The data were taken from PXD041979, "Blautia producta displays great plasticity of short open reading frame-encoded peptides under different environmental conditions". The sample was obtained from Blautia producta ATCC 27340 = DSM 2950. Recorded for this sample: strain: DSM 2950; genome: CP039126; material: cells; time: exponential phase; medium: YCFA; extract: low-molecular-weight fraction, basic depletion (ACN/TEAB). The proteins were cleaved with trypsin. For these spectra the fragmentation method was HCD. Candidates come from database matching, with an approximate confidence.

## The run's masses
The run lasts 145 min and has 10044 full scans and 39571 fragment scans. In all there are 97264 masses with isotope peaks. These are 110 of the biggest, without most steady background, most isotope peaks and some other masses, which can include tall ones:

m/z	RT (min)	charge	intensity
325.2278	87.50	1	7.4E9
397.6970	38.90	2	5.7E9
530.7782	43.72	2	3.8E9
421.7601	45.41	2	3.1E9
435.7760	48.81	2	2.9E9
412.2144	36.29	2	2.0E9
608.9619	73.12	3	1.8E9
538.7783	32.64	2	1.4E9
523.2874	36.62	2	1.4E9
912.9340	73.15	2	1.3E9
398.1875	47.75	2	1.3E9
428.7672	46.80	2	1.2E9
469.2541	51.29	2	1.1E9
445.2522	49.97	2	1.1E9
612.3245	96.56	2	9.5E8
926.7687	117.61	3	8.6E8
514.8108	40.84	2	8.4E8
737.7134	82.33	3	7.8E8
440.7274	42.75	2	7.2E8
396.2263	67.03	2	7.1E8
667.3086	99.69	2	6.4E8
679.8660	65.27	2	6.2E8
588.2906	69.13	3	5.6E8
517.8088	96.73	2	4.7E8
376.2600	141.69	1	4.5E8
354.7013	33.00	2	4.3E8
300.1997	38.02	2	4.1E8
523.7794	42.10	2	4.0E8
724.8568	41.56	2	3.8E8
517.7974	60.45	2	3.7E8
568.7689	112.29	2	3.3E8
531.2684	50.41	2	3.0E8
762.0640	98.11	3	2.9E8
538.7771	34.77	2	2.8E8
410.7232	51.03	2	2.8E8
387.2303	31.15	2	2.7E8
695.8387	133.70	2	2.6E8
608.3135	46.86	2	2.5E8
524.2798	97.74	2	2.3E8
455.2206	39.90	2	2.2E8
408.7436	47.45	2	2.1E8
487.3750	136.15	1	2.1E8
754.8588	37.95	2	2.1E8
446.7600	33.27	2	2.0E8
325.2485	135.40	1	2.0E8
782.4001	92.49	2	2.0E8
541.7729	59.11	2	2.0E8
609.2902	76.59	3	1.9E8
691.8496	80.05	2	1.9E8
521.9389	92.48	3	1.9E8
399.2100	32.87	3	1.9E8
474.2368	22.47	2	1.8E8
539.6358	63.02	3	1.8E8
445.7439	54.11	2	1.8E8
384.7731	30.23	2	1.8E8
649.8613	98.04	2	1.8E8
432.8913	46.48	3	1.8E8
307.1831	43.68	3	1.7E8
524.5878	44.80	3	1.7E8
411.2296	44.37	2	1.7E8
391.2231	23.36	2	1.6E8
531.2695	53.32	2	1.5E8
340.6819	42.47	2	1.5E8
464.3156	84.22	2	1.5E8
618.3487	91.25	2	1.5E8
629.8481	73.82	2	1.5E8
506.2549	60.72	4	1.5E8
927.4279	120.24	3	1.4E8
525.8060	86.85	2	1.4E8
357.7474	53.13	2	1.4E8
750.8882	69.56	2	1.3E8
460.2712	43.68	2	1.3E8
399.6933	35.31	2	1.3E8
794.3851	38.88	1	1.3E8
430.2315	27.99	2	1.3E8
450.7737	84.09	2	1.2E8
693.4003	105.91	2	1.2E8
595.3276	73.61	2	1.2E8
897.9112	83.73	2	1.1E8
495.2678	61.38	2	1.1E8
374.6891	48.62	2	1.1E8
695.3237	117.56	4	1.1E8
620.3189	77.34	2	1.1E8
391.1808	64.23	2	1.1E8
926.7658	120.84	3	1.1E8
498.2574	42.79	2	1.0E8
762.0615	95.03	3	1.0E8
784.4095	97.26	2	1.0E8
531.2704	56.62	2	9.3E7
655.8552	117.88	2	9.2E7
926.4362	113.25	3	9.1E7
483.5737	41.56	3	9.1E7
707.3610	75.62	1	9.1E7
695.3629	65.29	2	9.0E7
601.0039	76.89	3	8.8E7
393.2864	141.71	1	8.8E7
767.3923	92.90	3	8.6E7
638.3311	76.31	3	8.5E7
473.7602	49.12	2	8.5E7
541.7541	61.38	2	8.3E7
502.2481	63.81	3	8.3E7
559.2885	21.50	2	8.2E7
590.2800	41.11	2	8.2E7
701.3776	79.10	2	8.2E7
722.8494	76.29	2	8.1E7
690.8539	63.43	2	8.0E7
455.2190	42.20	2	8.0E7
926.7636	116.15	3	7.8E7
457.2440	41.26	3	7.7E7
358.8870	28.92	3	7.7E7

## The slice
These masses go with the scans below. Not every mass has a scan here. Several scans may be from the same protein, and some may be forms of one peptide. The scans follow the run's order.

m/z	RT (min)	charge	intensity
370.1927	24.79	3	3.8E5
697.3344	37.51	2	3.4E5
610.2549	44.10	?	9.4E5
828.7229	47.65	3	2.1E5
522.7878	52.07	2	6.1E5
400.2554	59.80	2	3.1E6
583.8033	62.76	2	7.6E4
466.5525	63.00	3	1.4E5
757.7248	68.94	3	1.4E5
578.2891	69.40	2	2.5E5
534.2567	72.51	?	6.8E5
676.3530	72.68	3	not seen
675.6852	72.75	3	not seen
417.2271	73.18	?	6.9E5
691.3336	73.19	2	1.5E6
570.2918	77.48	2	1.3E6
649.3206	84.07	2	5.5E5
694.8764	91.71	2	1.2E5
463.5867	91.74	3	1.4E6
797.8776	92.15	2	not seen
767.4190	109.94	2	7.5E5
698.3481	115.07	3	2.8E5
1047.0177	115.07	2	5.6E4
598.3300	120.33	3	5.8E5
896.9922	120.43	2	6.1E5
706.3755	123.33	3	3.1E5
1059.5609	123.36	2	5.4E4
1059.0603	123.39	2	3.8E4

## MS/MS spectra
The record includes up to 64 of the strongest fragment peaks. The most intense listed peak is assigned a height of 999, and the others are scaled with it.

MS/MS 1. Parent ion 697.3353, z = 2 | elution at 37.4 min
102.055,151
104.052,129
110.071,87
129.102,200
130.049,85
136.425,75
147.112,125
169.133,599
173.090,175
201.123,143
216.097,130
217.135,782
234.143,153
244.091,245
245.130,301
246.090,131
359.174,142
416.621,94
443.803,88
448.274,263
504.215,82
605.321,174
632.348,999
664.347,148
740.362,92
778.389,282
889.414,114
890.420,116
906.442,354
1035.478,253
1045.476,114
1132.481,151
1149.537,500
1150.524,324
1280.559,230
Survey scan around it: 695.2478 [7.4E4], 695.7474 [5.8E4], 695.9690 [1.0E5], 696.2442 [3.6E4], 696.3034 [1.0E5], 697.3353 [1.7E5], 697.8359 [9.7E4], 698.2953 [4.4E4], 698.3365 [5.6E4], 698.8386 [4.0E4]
Shortlist:
1. IMNEQNTDTLSK (prob. 99%)
Marked peaks: 102.055 -> imm. E; 104.052 -> imm. M; 129.102 -> y_1-18; 147.112 -> y_1; 201.123 -> internal LS; 216.097 -> internal NT; 217.135 -> a_2; 234.143 -> y_2; 244.091 -> internal NE; 245.130 -> b_2; 246.090 -> internal MN; 359.174 -> b_3; 448.274 -> y_4; 664.347 -> y_6; 778.389 -> y_7; 889.414 -> y_8-17; 890.420 -> y_8-17 isotope; 906.442 -> y_8; 1035.478 -> y_9; 1149.537 -> y_10; 1280.559 -> y_11

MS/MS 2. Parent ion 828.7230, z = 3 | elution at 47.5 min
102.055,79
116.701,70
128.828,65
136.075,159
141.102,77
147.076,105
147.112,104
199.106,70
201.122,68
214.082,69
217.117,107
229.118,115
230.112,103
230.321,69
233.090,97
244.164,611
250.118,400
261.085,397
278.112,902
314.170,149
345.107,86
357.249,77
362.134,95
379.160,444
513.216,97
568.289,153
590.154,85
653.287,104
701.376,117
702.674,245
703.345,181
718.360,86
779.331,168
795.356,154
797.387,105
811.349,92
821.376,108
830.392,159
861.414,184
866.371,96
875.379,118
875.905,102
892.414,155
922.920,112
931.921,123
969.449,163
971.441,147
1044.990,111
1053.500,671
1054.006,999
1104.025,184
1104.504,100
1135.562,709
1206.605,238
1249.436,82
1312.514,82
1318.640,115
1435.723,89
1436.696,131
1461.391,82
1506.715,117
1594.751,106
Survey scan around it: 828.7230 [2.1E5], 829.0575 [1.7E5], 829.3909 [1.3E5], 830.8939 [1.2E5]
Shortlist:
1. NYTPASEGASATQAPAEHTQDIPK (prob. 99%)
Marked peaks: 102.055 -> imm. E; 136.075 -> imm. Y; 147.112 -> y_1; 199.106 -> internal TP; 201.122 -> internal DI-28; 229.118 -> internal DI; 230.112 -> internal TQ; 244.164 -> y_2; 250.118 -> a_2; 261.085 -> b_2-17; 278.112 -> b_2; 357.249 -> y_3; 362.134 -> b_3-17; 379.160 -> b_3; 568.289 -> y_10(2+); 701.376 -> y_6; 702.674 -> y_21(3+); 718.360 -> y_13(2+); 797.387 -> y_15(2+); 861.414 -> y_17(2+); 969.449 -> y_19(2+); 1044.990 -> y_21-17(2+); 1053.500 -> y_21(2+); 1054.006 -> y_21(2+) isotope; 1104.025 -> y_22(2+); 1135.562 -> y_10; 1206.605 -> y_11; 1435.723 -> y_13

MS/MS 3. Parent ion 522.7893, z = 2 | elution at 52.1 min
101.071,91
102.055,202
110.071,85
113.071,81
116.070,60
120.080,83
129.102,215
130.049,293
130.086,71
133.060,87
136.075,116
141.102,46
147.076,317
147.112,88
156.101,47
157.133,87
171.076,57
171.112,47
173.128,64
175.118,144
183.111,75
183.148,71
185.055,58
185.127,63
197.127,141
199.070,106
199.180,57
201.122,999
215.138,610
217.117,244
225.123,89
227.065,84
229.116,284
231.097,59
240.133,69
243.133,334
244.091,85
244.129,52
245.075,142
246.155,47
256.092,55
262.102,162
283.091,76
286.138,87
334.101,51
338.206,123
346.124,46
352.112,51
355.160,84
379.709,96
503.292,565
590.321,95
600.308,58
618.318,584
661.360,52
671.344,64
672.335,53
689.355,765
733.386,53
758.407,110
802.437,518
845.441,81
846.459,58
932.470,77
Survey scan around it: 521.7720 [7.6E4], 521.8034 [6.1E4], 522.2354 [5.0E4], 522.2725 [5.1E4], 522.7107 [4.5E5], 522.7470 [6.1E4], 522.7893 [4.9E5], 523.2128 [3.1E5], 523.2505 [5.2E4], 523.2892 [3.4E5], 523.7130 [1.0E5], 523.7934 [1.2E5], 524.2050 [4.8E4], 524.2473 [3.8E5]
Shortlist:
1. ELLADGTVAR (prob. 99%)
Marked peaks: 102.055 -> a_1; 157.133 -> internal LA-28; 171.112 -> internal VA; 173.128 -> internal TV-28; 175.118 -> y_1; 183.111 -> internal TV-18; 185.127 -> internal LA; 201.122 -> internal TV; 215.138 -> a_2; 225.123 -> b_2-18; 243.133 -> b_2; 244.091 -> internal ADG; 246.155 -> y_2; 338.206 -> b_3-18; 503.292 -> y_5; 600.308 -> y_6-18; 618.318 -> y_6; 671.344 -> y_7-18; 672.335 -> y_7-17; 689.355 -> y_7; 802.437 -> y_8

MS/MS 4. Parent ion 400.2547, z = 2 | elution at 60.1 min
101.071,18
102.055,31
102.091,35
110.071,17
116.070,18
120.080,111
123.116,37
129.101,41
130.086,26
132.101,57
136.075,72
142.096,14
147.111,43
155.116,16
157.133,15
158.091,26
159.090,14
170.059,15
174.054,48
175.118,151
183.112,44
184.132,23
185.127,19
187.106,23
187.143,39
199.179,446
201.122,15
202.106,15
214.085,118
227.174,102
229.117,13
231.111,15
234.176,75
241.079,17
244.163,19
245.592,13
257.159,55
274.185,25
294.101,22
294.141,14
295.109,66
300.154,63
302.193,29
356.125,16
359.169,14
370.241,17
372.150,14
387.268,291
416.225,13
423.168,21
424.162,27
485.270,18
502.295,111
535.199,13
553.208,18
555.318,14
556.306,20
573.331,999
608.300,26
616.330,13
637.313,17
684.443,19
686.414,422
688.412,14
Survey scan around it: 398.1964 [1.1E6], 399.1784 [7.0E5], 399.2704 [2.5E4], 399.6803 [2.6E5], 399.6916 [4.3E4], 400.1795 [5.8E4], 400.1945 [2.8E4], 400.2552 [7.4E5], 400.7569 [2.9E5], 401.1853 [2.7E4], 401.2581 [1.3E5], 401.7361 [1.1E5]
Shortlist:
1. ILADIVR (prob. 98%)
Marked peaks: 157.133 -> internal LA-28; 158.091 -> y_1-17; 175.118 -> y_1; 185.127 -> internal LA; 199.179 -> a_2; 201.122 -> internal DI-28; 227.174 -> b_2; 229.117 -> internal DI; 257.159 -> y_2-17; 274.185 -> y_2; 300.154 -> internal LAD; 370.241 -> y_3-17; 387.268 -> y_3; 485.270 -> y_4-17; 502.295 -> y_4; 555.318 -> y_5-18; 556.306 -> y_5-17; 573.331 -> y_5; 686.414 -> y_6

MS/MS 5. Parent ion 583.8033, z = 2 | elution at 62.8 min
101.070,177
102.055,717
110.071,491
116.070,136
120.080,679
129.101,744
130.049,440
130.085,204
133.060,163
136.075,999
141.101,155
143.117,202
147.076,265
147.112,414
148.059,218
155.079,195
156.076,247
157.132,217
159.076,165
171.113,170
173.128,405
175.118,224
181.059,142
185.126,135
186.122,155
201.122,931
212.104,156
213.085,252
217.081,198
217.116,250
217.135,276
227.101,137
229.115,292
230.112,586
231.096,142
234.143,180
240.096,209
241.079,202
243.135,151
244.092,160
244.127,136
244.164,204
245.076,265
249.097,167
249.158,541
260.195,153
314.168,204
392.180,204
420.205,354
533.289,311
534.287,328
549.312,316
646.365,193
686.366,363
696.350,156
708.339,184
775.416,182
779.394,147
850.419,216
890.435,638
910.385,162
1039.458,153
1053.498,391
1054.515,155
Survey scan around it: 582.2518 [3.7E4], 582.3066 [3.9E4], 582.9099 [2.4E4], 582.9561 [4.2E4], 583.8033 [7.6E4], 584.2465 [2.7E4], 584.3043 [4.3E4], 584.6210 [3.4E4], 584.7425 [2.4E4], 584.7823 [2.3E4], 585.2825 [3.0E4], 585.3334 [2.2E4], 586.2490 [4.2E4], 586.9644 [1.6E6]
Shortlist:
1. IYDEIIGESK (prob. 99%)
Marked peaks: 102.055 -> imm. E; 129.101 -> y_1-18; 130.085 -> y_1-17; 136.075 -> imm. Y; 147.112 -> y_1; 217.116 -> y_2-17; 234.143 -> y_2; 249.158 -> a_2; 392.180 -> b_3; 420.205 -> y_4; 533.289 -> y_5; 646.365 -> y_6; 775.416 -> y_7; 890.435 -> y_8; 1053.498 -> y_9

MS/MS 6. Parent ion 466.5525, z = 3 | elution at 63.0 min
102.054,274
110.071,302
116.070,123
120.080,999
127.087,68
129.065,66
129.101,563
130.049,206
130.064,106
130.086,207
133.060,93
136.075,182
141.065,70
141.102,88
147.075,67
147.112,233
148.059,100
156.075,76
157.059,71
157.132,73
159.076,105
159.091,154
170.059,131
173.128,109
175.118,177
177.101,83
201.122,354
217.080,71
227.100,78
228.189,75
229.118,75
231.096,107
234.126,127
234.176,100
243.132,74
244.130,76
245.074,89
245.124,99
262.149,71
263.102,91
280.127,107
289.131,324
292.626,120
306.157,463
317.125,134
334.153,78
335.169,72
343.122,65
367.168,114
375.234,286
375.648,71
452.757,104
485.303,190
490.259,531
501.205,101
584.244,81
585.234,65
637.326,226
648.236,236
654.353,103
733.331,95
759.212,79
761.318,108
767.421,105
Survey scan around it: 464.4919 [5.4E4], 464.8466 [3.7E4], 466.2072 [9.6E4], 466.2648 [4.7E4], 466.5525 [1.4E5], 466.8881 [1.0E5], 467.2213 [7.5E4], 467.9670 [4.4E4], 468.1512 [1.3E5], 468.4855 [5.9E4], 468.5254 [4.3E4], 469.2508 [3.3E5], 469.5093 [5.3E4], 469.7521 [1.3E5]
Shortlist:
1. AYHEM(ox)LFDLSR (prob. 90%)
Marked peaks: 102.054 -> imm. E; 110.071 -> imm. H; 120.080 -> imm. F; 136.075 -> imm. Y; 175.118 -> y_1; 245.124 -> y_2-17; 262.149 -> y_2; 375.234 -> y_3; 490.259 -> y_4; 501.205 -> b_4; 584.244 -> b_5-64; 637.326 -> y_5; 648.236 -> b_5; 733.331 -> a_6; 761.318 -> b_6

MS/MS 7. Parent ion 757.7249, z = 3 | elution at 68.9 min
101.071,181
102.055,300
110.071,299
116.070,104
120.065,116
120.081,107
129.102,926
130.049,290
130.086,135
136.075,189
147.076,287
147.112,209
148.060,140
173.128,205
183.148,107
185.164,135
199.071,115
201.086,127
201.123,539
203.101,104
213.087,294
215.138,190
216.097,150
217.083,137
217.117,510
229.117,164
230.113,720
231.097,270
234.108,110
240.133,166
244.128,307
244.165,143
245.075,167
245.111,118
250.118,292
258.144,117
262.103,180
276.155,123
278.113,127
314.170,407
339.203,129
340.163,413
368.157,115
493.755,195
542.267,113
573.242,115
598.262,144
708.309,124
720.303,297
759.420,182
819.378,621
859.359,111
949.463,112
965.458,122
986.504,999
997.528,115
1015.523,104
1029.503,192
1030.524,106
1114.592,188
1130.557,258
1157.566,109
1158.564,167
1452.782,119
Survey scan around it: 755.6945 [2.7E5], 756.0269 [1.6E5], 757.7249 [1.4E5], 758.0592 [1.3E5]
Shortlist:
1. NYSAHFVPLQKPLEEEIEK (prob. 99%)
Marked peaks: 101.071 -> imm. Q; 102.055 -> imm. E; 110.071 -> imm. H; 120.081 -> imm. F; 129.102 -> y_1-18; 130.086 -> y_1-17; 136.075 -> imm. Y; 147.112 -> y_1; 250.118 -> a_2; 258.144 -> y_2-18; 276.155 -> y_2; 278.113 -> b_2; 339.203 -> internal PLQ; 493.755 -> y_8(2+); 573.242 -> b_5; 720.303 -> b_6; 819.378 -> b_7; 986.504 -> y_8; 997.528 -> y_17(2+); 1029.503 -> b_9; 1114.592 -> y_9; 1157.566 -> b_10; 1452.782 -> y_12

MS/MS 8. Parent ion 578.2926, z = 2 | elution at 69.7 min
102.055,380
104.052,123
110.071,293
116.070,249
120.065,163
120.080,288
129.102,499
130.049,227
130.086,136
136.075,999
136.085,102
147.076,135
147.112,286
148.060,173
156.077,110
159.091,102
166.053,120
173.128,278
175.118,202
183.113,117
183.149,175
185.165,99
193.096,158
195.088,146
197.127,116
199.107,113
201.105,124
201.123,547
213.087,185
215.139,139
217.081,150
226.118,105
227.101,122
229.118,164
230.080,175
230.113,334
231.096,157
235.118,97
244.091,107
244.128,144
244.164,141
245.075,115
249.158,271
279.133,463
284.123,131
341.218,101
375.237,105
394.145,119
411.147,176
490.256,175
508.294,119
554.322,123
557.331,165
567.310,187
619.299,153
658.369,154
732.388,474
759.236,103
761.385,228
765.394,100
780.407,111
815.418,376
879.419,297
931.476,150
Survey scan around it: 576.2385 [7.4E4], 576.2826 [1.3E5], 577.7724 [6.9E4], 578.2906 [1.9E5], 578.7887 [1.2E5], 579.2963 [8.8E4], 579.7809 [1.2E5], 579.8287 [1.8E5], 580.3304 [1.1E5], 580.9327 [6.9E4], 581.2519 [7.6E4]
Shortlist:
1. LYM(ox)LEDSIR (prob. 90%)
Marked peaks: 102.055 -> imm. E; 104.052 -> imm. M; 136.075 -> imm. Y; 175.118 -> y_1; 249.158 -> a_2; 375.237 -> y_3; 490.256 -> y_4; 619.299 -> y_5; 732.388 -> y_6; 815.418 -> y_7-64; 879.419 -> y_7

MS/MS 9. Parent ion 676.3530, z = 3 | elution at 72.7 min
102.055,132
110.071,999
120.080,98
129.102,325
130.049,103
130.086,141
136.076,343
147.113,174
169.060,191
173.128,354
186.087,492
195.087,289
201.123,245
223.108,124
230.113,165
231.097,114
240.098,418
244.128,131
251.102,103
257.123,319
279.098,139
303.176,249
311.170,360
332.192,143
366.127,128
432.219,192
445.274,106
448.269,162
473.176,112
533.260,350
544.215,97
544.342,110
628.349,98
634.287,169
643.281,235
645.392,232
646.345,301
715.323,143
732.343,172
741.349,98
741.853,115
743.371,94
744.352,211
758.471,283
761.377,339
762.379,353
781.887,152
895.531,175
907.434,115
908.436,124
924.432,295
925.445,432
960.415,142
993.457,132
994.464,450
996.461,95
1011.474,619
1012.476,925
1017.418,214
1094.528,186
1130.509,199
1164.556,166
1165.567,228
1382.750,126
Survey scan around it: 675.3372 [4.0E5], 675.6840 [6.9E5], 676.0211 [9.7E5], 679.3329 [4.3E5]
Shortlist:
1. HGYDAVTTDGIHLTVLGQK picked at isotope +2 (prob. 99%)
Marked peaks: 110.071 -> imm. H; 129.102 -> y_1-18; 130.086 -> y_1-17; 136.076 -> imm. Y; 147.113 -> y_1; 195.087 -> b_2; 332.192 -> y_3; 445.274 -> y_4; 448.269 -> y_8(2+); 473.176 -> b_4; 544.215 -> b_5; 544.342 -> y_5; 634.287 -> b_12(2+); 643.281 -> b_6; 645.392 -> y_6; 732.343 -> b_14-18(2+); 741.349 -> b_14(2+); 741.853 -> b_14(2+) isotope; 758.471 -> y_7; 781.887 -> b_15-18(2+); 895.531 -> y_8; 1017.418 -> b_10; 1130.509 -> b_11; 1382.750 -> y_13

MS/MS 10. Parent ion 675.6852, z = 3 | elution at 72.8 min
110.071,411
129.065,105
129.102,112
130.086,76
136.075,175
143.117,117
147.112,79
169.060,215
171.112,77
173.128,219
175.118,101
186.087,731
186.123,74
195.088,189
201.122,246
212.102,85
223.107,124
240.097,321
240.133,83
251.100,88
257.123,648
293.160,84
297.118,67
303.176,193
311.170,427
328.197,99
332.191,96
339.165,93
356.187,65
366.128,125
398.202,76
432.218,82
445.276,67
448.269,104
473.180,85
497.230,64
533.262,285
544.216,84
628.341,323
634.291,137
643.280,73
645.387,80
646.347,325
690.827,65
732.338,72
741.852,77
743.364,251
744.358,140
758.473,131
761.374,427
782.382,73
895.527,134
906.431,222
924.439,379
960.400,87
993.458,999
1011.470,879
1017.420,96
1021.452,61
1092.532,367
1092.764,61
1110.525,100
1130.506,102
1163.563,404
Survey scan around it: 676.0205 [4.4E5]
Shortlist:
1. HGYDAVTTDGIHLTVLGQK (prob. 99%)
Marked peaks: 110.071 -> imm. H; 129.102 -> y_1-18; 130.086 -> y_1-17; 136.075 -> imm. Y; 147.112 -> y_1; 195.088 -> b_2; 332.191 -> y_3; 445.276 -> y_4; 448.269 -> y_8(2+); 473.180 -> b_4; 544.216 -> b_5; 634.291 -> b_12(2+); 643.280 -> b_6; 645.387 -> y_6; 690.827 -> b_13(2+); 732.338 -> b_14-18(2+); 758.473 -> y_7; 895.527 -> y_8; 960.400 -> b_9; 1017.420 -> b_10; 1130.506 -> b_11

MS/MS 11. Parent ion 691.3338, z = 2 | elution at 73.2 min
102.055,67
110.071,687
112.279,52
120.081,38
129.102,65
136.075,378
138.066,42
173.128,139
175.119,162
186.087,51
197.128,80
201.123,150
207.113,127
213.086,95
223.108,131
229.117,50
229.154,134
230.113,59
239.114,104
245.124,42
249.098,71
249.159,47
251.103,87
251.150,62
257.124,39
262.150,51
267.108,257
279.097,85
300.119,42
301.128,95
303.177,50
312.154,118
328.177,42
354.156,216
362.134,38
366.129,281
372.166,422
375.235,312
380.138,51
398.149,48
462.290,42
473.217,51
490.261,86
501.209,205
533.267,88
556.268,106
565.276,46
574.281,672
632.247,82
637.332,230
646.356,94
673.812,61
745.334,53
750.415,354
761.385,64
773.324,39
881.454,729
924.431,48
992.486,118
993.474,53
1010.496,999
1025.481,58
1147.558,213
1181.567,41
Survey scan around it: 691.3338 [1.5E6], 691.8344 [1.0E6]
Relative to scan 6, this peptide measures about 15.98 Da lighter. Recurring here: scan 6's b_4, y_1, y_2, y_3, y_4 and y_5. Moved by the same mass: scan 6's b_5 to 632.247, b_6 to 745.334.
Shortlist:
1. AYHEMLFDLSR (prob. 99%)
Marked peaks: 102.055 -> imm. E; 110.071 -> imm. H; 120.081 -> imm. F; 136.075 -> imm. Y; 173.128 -> internal LS-28; 175.119 -> y_1; 201.123 -> internal LS; 207.113 -> a_2; 229.117 -> internal DL; 239.114 -> internal HE-28; 245.124 -> y_2-17; 249.098 -> internal HE-18; 262.150 -> y_2; 267.108 -> internal HE; 301.128 -> internal YH; 354.156 -> b_3-18; 372.166 -> b_3; 375.235 -> y_3; 380.138 -> internal HEM-18; 398.149 -> internal HEM; 473.217 -> a_4; 490.261 -> y_4; 501.209 -> b_4; 565.276 -> y_9-18(2+); 574.281 -> y_9(2+); 632.247 -> b_5; 637.332 -> y_5; 745.334 -> b_6; 750.415 -> y_6; 881.454 -> y_7; 992.486 -> y_8-18; 993.474 -> y_8-17; 1010.496 -> y_8; 1147.558 -> y_9

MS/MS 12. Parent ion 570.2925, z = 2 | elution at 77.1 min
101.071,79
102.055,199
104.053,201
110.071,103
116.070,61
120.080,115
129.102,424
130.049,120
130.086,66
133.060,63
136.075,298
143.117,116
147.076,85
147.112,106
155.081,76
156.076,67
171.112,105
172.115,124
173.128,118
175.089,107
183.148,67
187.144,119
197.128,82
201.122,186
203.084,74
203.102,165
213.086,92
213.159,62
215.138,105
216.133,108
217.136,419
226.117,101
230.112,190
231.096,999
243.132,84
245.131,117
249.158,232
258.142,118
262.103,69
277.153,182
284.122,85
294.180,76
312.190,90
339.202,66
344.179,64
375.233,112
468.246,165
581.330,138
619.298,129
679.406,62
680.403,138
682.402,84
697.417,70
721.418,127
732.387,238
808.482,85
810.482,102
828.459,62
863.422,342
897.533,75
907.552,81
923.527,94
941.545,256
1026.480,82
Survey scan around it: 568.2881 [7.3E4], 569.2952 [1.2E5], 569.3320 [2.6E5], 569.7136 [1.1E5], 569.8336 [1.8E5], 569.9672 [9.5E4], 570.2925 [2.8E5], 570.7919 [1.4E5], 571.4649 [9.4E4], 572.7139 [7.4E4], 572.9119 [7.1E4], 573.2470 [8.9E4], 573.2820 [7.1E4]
Relative to scan 8, the neutral mass is about 16.00 Da lighter. The peaks in common include that scan's y_3, y_5 and y_6. Moved by the same mass: scan 8's y_7 to 863.422.
Shortlist:
1. LYMLEDSIR (prob. 99%)
Marked peaks: 102.055 -> imm. E; 104.053 -> imm. M; 136.075 -> imm. Y; 249.158 -> a_2; 277.153 -> b_2; 375.233 -> y_3; 619.298 -> y_5; 732.387 -> y_6; 863.422 -> y_7; 1026.480 -> y_8

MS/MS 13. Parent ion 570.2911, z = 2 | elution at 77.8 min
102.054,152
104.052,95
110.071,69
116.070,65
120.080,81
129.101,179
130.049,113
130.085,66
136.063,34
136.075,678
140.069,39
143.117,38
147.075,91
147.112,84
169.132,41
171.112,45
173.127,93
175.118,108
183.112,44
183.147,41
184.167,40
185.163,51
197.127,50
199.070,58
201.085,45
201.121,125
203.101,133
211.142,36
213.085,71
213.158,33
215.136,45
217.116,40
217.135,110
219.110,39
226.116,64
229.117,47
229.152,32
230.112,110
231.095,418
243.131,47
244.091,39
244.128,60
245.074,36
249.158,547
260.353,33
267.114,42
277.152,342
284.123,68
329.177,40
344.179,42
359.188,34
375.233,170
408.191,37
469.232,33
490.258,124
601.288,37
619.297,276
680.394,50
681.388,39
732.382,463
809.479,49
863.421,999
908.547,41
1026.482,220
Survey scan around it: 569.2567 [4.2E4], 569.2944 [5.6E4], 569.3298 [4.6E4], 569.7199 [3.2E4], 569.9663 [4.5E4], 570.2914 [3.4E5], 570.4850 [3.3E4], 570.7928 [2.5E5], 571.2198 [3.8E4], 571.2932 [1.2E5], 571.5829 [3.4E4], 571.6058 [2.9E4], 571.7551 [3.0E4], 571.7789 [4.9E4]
Same precursor as scan 12. Recurring here: scan 12's b_2, y_3, y_5, y_6, y_7 and y_8.
Shortlist:
1. LYMLEDSIR (prob. 99%)
Marked peaks: 102.054 -> imm. E; 104.052 -> imm. M; 136.075 -> imm. Y; 173.127 -> internal SI-28; 175.118 -> y_1; 183.112 -> internal SI-18; 201.121 -> internal SI; 215.136 -> internal LE-28; 243.131 -> internal LE; 245.074 -> internal ED; 249.158 -> a_2; 277.152 -> b_2; 375.233 -> y_3; 408.191 -> b_3; 490.258 -> y_4; 601.288 -> y_5-18; 619.297 -> y_5; 732.382 -> y_6; 863.421 -> y_7; 1026.482 -> y_8

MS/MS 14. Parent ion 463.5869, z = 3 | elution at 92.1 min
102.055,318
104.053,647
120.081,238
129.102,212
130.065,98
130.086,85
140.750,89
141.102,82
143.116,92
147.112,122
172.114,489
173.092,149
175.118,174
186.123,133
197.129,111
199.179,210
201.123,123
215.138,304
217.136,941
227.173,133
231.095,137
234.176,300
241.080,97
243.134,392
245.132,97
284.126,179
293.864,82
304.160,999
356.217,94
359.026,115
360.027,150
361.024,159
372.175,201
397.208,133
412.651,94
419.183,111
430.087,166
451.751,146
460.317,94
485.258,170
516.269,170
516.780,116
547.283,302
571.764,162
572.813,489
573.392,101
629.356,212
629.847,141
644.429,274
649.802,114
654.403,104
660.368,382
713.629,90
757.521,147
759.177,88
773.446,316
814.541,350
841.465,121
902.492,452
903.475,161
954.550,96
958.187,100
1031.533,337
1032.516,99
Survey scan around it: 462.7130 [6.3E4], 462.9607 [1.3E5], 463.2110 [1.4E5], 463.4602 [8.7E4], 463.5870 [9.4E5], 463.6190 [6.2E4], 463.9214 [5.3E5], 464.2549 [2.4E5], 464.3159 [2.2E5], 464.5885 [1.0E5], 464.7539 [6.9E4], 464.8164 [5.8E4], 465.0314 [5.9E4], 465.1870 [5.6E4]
Shortlist:
1. MLLEELLKDER (prob. 99%)
Marked peaks: 102.055 -> imm. E; 104.053 -> imm. M; 175.118 -> y_1; 199.179 -> internal LL-28; 215.138 -> internal LE-28; 217.136 -> a_2; 227.173 -> internal LL; 243.134 -> internal LE; 245.132 -> b_2; 304.160 -> y_2; 356.217 -> internal LLE; 372.175 -> internal LEE; 419.183 -> y_3; 451.751 -> y_7(2+); 485.258 -> internal LLEE; 516.269 -> y_8(2+); 547.283 -> y_4; 572.813 -> y_9(2+); 629.356 -> y_10(2+); 660.368 -> y_5; 773.446 -> y_6; 902.492 -> y_7; 1031.533 -> y_8

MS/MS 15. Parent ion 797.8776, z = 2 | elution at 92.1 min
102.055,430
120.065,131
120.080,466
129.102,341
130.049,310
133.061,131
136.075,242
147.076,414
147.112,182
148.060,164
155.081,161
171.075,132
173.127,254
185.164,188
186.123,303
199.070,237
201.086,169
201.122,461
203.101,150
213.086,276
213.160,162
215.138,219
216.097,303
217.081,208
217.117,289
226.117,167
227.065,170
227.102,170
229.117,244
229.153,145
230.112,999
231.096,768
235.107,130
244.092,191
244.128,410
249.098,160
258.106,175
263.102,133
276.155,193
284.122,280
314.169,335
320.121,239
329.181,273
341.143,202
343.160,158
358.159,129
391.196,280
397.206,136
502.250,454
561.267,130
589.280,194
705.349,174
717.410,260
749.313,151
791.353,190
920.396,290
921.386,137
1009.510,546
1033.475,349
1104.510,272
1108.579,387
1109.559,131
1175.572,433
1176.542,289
Shortlist:
1. FDGVAAIEAMSPEEK picked at isotope +1 (prob. 99%)
Marked peaks: 102.055 -> imm. E; 120.080 -> imm. F; 129.102 -> y_1-18; 147.112 -> y_1; 235.107 -> a_2; 263.102 -> b_2; 276.155 -> y_2; 314.169 -> internal AIE; 320.121 -> b_3; 343.160 -> internal DGVA; 502.250 -> y_4; 561.267 -> b_6; 589.280 -> y_5; 791.353 -> y_7; 920.396 -> y_8; 1033.475 -> y_9; 1104.510 -> y_10; 1175.572 -> y_11

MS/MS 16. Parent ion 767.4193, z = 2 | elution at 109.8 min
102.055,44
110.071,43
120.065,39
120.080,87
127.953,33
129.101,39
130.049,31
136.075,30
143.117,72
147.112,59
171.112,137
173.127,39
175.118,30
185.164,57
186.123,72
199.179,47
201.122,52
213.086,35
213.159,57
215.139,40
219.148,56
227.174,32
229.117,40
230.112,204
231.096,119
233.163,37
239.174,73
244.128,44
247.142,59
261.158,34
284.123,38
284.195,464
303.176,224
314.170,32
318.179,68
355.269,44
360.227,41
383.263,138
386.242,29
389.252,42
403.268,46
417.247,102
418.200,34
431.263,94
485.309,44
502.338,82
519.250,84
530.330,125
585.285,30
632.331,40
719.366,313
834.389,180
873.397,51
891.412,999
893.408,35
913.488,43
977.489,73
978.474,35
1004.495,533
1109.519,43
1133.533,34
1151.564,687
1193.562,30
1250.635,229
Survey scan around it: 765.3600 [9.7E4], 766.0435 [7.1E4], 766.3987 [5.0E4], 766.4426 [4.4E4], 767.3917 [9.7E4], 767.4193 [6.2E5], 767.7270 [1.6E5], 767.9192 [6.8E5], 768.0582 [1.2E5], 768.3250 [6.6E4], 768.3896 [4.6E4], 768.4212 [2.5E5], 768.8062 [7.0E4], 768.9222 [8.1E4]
Shortlist:
1. GIIVFLGDSITDAGR (prob. 99%)
Marked peaks: 120.080 -> imm. F; 143.117 -> a_2; 171.112 -> b_2; 173.127 -> internal SI-28; 175.118 -> y_1; 185.164 -> internal IV-28; 199.179 -> internal II-28; 201.122 -> internal SI; 213.159 -> internal IV; 215.139 -> internal IT; 219.148 -> internal VF-28; 227.174 -> internal II; 233.163 -> internal FL-28; 247.142 -> internal VF; 261.158 -> internal FL; 284.195 -> b_3; 303.176 -> y_3; 318.179 -> internal FLG; 355.269 -> a_4; 360.227 -> internal IVF; 383.263 -> b_4; 417.247 -> internal VFLG; 418.200 -> y_4; 502.338 -> a_5; 519.250 -> y_5; 530.330 -> b_5; 632.331 -> y_6; 719.366 -> y_7; 834.389 -> y_8; 873.397 -> y_9-18; 891.412 -> y_9; 1004.495 -> y_10; 1151.564 -> y_11; 1250.635 -> y_12

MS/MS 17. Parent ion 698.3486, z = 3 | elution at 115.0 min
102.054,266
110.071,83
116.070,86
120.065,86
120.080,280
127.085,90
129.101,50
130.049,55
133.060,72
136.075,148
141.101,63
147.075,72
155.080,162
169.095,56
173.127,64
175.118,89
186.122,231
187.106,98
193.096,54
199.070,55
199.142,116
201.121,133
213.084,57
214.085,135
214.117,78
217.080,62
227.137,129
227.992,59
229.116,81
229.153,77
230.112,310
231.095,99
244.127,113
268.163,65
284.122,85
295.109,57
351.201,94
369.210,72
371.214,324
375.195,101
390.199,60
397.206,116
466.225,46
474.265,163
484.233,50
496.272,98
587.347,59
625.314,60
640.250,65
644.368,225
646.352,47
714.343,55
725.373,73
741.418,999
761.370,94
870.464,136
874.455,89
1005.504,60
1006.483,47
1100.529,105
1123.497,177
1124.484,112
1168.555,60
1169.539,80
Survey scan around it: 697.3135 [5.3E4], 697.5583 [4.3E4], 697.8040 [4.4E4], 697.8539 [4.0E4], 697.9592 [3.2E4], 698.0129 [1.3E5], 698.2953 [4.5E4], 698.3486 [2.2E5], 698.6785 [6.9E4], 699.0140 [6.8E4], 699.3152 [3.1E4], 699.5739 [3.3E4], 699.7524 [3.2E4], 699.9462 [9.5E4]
Shortlist:
1. GPLTDFTFEDVEPGIVAER picked at isotope +1 (prob. 99%)
Marked peaks: 102.054 -> imm. E; 120.080 -> imm. F; 127.085 -> a_2; 155.080 -> b_2; 175.118 -> y_1; 199.070 -> internal TD-18; 201.121 -> internal VE-28; 217.080 -> internal TD; 229.116 -> internal VE; 268.163 -> b_3; 284.122 -> internal EPG; 351.201 -> b_4-18; 369.210 -> b_4; 371.214 -> y_7(2+); 375.195 -> y_3; 397.206 -> internal EPGI; 466.225 -> b_5-18; 474.265 -> y_4; 484.233 -> b_5; 587.347 -> y_5; 644.368 -> y_6; 714.343 -> b_7-18; 741.418 -> y_7; 870.464 -> y_8; 1123.497 -> b_10

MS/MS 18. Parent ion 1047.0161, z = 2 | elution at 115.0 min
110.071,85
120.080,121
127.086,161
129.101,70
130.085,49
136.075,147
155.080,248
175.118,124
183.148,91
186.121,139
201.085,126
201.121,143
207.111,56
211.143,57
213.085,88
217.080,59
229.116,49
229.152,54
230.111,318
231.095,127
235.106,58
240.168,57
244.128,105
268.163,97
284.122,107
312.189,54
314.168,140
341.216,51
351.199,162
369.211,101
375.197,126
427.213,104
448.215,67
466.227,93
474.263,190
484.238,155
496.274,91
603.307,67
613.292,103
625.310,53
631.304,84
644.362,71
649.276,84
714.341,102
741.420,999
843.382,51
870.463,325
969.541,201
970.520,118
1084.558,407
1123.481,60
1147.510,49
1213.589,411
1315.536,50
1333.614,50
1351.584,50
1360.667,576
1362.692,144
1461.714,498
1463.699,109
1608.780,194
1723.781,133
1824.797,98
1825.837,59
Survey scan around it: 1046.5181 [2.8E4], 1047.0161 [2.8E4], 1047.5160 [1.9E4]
Shortlist:
1. GPLTDFTFEDVEPGIVAER picked at isotope +1 (prob. 99%)
Marked peaks: 120.080 -> imm. F; 127.086 -> a_2; 155.080 -> b_2; 175.118 -> y_1; 183.148 -> internal PL-28; 201.085 -> internal AE; 201.121 -> internal VE-28; 211.143 -> internal PL; 217.080 -> internal TD; 229.116 -> internal VE; 240.168 -> a_3; 268.163 -> b_3; 284.122 -> internal EPG; 312.189 -> internal PLT; 341.216 -> a_4; 351.199 -> b_4-18; 369.211 -> b_4; 375.197 -> y_3; 427.213 -> internal PLTD; 466.227 -> b_5-18; 474.263 -> y_4; 484.238 -> b_5; 603.307 -> a_6; 613.292 -> b_6-18; 631.304 -> b_6; 644.362 -> y_6; 714.341 -> b_7-18; 741.420 -> y_7; 870.463 -> y_8; 969.541 -> y_9; 1084.558 -> y_10; 1123.481 -> b_10; 1213.589 -> y_11; 1351.584 -> b_12; 1360.667 -> y_12; 1461.714 -> y_13; 1608.780 -> y_14

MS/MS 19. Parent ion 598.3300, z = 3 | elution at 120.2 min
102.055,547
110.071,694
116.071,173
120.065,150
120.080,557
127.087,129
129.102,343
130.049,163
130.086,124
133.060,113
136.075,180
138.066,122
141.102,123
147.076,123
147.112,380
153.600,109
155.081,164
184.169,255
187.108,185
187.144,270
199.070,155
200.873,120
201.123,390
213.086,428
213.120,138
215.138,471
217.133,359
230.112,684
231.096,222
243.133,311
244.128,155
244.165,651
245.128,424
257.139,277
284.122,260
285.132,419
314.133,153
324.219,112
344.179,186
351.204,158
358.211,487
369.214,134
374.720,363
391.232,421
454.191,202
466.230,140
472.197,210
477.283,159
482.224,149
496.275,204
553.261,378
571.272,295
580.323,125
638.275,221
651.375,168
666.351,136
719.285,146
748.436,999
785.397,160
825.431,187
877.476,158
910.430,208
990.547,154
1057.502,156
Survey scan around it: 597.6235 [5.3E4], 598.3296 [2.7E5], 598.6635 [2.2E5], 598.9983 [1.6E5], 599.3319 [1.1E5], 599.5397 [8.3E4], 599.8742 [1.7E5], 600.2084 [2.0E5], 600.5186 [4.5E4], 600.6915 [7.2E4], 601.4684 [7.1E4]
Shortlist:
1. ETTASVITLEPFIFPK (prob. 99%)
Marked peaks: 102.055 -> a_1; 120.080 -> imm. F; 129.102 -> y_1-18; 130.086 -> y_1-17; 147.112 -> y_1; 213.086 -> b_2-18; 231.096 -> b_2; 244.165 -> y_2; 314.133 -> b_3-18; 344.179 -> internal TLE; 358.211 -> internal PFI; 374.720 -> y_6(2+); 391.232 -> y_3; 472.197 -> b_5-18; 571.272 -> b_6-18; 651.375 -> y_5; 748.436 -> y_6; 785.397 -> b_8-18; 877.476 -> y_7; 990.547 -> y_8

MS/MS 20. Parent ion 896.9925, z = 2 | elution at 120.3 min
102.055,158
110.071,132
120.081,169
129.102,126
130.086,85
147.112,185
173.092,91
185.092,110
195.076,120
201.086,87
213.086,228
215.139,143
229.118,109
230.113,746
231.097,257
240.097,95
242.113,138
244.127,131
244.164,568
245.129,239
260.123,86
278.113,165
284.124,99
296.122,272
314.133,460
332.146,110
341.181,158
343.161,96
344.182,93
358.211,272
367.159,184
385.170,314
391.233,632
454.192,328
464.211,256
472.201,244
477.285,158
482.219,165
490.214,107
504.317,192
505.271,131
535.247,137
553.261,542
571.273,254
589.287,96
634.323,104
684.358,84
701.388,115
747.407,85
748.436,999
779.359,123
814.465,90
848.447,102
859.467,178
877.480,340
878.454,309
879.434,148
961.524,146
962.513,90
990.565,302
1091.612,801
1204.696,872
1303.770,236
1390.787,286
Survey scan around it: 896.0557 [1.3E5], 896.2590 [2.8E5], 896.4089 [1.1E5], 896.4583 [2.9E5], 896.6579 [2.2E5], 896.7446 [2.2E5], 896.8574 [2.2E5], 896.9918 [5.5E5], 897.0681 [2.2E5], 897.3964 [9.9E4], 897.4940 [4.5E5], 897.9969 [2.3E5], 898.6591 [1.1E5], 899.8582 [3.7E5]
The same neutral mass as scan 19, in a different charge state and at about the same time. Recurring here: scan 19's b_2, y_1, y_2, y_3, y_6, y_7 and y_8.
Shortlist:
1. ETTASVITLEPFIFPK (prob. 99%)
Marked peaks: 102.055 -> a_1; 120.081 -> imm. F; 129.102 -> y_1-18; 130.086 -> y_1-17; 147.112 -> y_1; 173.092 -> internal TA; 213.086 -> b_2-18; 215.139 -> internal IT; 231.097 -> b_2; 242.113 -> internal TAS-18; 244.164 -> y_2; 245.129 -> internal PF; 260.123 -> internal TAS; 314.133 -> b_3-18; 332.146 -> b_3; 344.182 -> internal TLE; 358.211 -> internal PFI; 385.170 -> b_4-18; 391.233 -> y_3; 472.201 -> b_5-18; 490.214 -> b_5; 504.317 -> y_4; 571.273 -> b_6-18; 589.287 -> b_6; 684.358 -> b_7-18; 748.436 -> y_6; 859.467 -> y_7-18; 877.480 -> y_7; 990.565 -> y_8; 1091.612 -> y_9; 1204.696 -> y_10; 1303.770 -> y_11; 1390.787 -> y_12

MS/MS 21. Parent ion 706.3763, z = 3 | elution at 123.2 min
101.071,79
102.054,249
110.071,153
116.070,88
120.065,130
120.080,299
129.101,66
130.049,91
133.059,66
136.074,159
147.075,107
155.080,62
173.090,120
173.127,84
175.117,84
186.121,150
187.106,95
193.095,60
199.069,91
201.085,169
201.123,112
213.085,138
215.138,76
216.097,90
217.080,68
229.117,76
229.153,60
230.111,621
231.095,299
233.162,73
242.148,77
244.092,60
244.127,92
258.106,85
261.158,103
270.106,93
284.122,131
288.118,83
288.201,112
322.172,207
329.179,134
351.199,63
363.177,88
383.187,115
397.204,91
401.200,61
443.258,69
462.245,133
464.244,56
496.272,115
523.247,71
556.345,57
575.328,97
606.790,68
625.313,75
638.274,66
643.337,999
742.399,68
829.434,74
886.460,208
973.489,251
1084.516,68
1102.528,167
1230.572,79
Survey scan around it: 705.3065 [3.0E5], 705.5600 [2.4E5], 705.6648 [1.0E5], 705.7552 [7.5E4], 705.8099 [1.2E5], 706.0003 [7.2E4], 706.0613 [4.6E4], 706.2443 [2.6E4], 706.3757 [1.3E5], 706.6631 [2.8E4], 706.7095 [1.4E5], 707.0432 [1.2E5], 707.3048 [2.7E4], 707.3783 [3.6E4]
Shortlist:
1. AESILFLLQESGSVPEELR (prob. 99%)
Marked peaks: 101.071 -> imm. Q; 102.054 -> imm. E; 120.080 -> imm. F; 173.090 -> a_2; 173.127 -> internal SI-28; 175.117 -> y_1; 187.106 -> internal SV; 199.069 -> internal ES-18; 201.085 -> b_2; 201.123 -> internal SI; 217.080 -> internal ES; 230.111 -> internal QE-28; 233.162 -> internal LF-28; 242.148 -> internal LQ; 244.127 -> internal GSV; 258.106 -> internal QE; 261.158 -> internal LF; 270.106 -> b_3-18; 288.118 -> b_3; 288.201 -> y_2; 322.172 -> y_5(2+); 383.187 -> b_4-18; 401.200 -> b_4; 496.272 -> b_5-18; 606.790 -> y_11-18(2+); 643.337 -> y_5; 742.399 -> y_6; 829.434 -> y_7; 886.460 -> y_8; 973.489 -> y_9; 1084.516 -> y_10-18; 1102.528 -> y_10

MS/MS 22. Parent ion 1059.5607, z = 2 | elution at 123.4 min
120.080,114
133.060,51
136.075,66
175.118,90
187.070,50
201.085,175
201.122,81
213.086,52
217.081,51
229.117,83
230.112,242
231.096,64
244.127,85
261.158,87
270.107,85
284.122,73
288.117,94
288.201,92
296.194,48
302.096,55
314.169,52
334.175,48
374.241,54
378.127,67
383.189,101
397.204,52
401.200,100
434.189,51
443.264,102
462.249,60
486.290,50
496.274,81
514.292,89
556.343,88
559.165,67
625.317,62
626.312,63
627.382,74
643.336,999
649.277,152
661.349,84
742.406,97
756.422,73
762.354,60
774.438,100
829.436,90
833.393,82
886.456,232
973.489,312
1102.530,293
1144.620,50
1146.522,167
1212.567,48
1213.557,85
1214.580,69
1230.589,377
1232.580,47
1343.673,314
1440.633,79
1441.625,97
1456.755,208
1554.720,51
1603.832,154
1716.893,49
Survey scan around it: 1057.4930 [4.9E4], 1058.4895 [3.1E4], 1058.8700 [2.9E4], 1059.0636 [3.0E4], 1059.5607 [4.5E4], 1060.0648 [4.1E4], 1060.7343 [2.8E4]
Shortlist:
1. AESILFLLQESGSVPEELR picked at isotope +1 (prob. 99%)
Marked peaks: 120.080 -> imm. F; 175.118 -> y_1; 201.085 -> b_2; 201.122 -> internal SI; 217.081 -> internal ES; 244.127 -> internal GSV; 261.158 -> internal LF; 270.107 -> b_3-18; 288.117 -> b_3; 288.201 -> y_2; 374.241 -> internal ILF; 383.189 -> b_4-18; 401.200 -> b_4; 496.274 -> b_5-18; 626.312 -> y_5-17; 643.336 -> y_5; 661.349 -> b_6; 742.406 -> y_6; 756.422 -> b_7-18; 774.438 -> b_7; 829.436 -> y_7; 886.456 -> y_8; 973.489 -> y_9; 1102.530 -> y_10; 1144.620 -> b_10; 1212.567 -> y_11-18; 1213.557 -> y_11-17; 1230.589 -> y_11; 1343.673 -> y_12; 1456.755 -> y_13; 1603.832 -> y_14; 1716.893 -> y_15

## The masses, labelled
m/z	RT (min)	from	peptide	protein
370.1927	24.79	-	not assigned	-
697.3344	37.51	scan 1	IMNEQNTDTLSK	Rpn family recombination-promoting nuclease/putative transposase (A0ABX6JEG8)
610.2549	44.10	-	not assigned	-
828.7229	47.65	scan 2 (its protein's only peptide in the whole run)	NYTPASEGASATQAPAEHTQDIPK	amt (rests on one peptide)
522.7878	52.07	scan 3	ELLADGTVAR	4Fe-4S ferredoxin (A0ABX6JEN8)
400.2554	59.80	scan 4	ILADIVR	Lipase (A0ABX6J8A8)
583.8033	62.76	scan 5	IYDEIIGESK	4Fe-4S ferredoxin (A0ABX6JEN8)
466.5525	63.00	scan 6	AYHEM(ox)LFDLSR	Lipase (A0ABX6J8A8)
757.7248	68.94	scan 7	NYSAHFVPLQKPLEEEIEK	Lipase (A0ABX6J8A8)
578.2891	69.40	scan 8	LYM(ox)LEDSIR	Lipase (A0ABX6J8A8)
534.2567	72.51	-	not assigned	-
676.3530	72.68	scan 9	HGYDAVTTDGIHLTVLGQK picked at isotope +2	Lipase (A0ABX6J8A8)
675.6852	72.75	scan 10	HGYDAVTTDGIHLTVLGQK	Lipase (A0ABX6J8A8)
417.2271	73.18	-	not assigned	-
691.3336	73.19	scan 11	AYHEMLFDLSR	Lipase (A0ABX6J8A8)
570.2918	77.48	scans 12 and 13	LYMLEDSIR	Lipase (A0ABX6J8A8)
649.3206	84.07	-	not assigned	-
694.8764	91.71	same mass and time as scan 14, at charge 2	MLLEELLKDER	Rpn family recombination-promoting nuclease/putative transposase (A0ABX6JEG8)
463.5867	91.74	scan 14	MLLEELLKDER	Rpn family recombination-promoting nuclease/putative transposase (A0ABX6JEG8)
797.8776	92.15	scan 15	FDGVAAIEAMSPEEK picked at isotope +1	4Fe-4S ferredoxin (A0ABX6JEN8)
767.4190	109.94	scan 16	GIIVFLGDSITDAGR	Lipase (A0ABX6J8A8)
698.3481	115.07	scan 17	GPLTDFTFEDVEPGIVAER picked at isotope +1	4Fe-4S ferredoxin (A0ABX6JEN8)
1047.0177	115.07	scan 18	GPLTDFTFEDVEPGIVAER picked at isotope +1	4Fe-4S ferredoxin (A0ABX6JEN8)
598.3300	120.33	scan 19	ETTASVITLEPFIFPK	Lipase (A0ABX6J8A8)
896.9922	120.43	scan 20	ETTASVITLEPFIFPK	Lipase (A0ABX6J8A8)
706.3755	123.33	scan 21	AESILFLLQESGSVPEELR	Rpn family recombination-promoting nuclease/putative transposase (A0ABX6JEG8)
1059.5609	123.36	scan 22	AESILFLLQESGSVPEELR picked at isotope +1	Rpn family recombination-promoting nuclease/putative transposase (A0ABX6JEG8)
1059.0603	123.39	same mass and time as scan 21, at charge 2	AESILFLLQESGSVPEELR	Rpn family recombination-promoting nuclease/putative transposase (A0ABX6JEG8)

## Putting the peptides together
- Scans 1, 14, 21 and 22: 3 peptides of Rpn family recombination-promoting nuclease/putative transposase (GXM18_25855, A0ABX6JEG8). These scans cover residues 212-222, 235-253 and 256-267 of its 288 residues.
- Scans 3, 5, 15, 17 and 18: 4 peptides of 4Fe-4S ferredoxin (GXM18_18315, A0ABX6JEN8). These scans cover residues 10-19, 166-175, 183-197 and 305-323 of its 324 residues.
- Scans 4, 6, 7, 8, 9, 10, 11, 12, 13, 16, 19 and 20: 7 peptides of Lipase (GXM18_12920, A0ABX6J8A8). These scans cover residues 2-16, 96-131 and 155-199 of its 204 residues.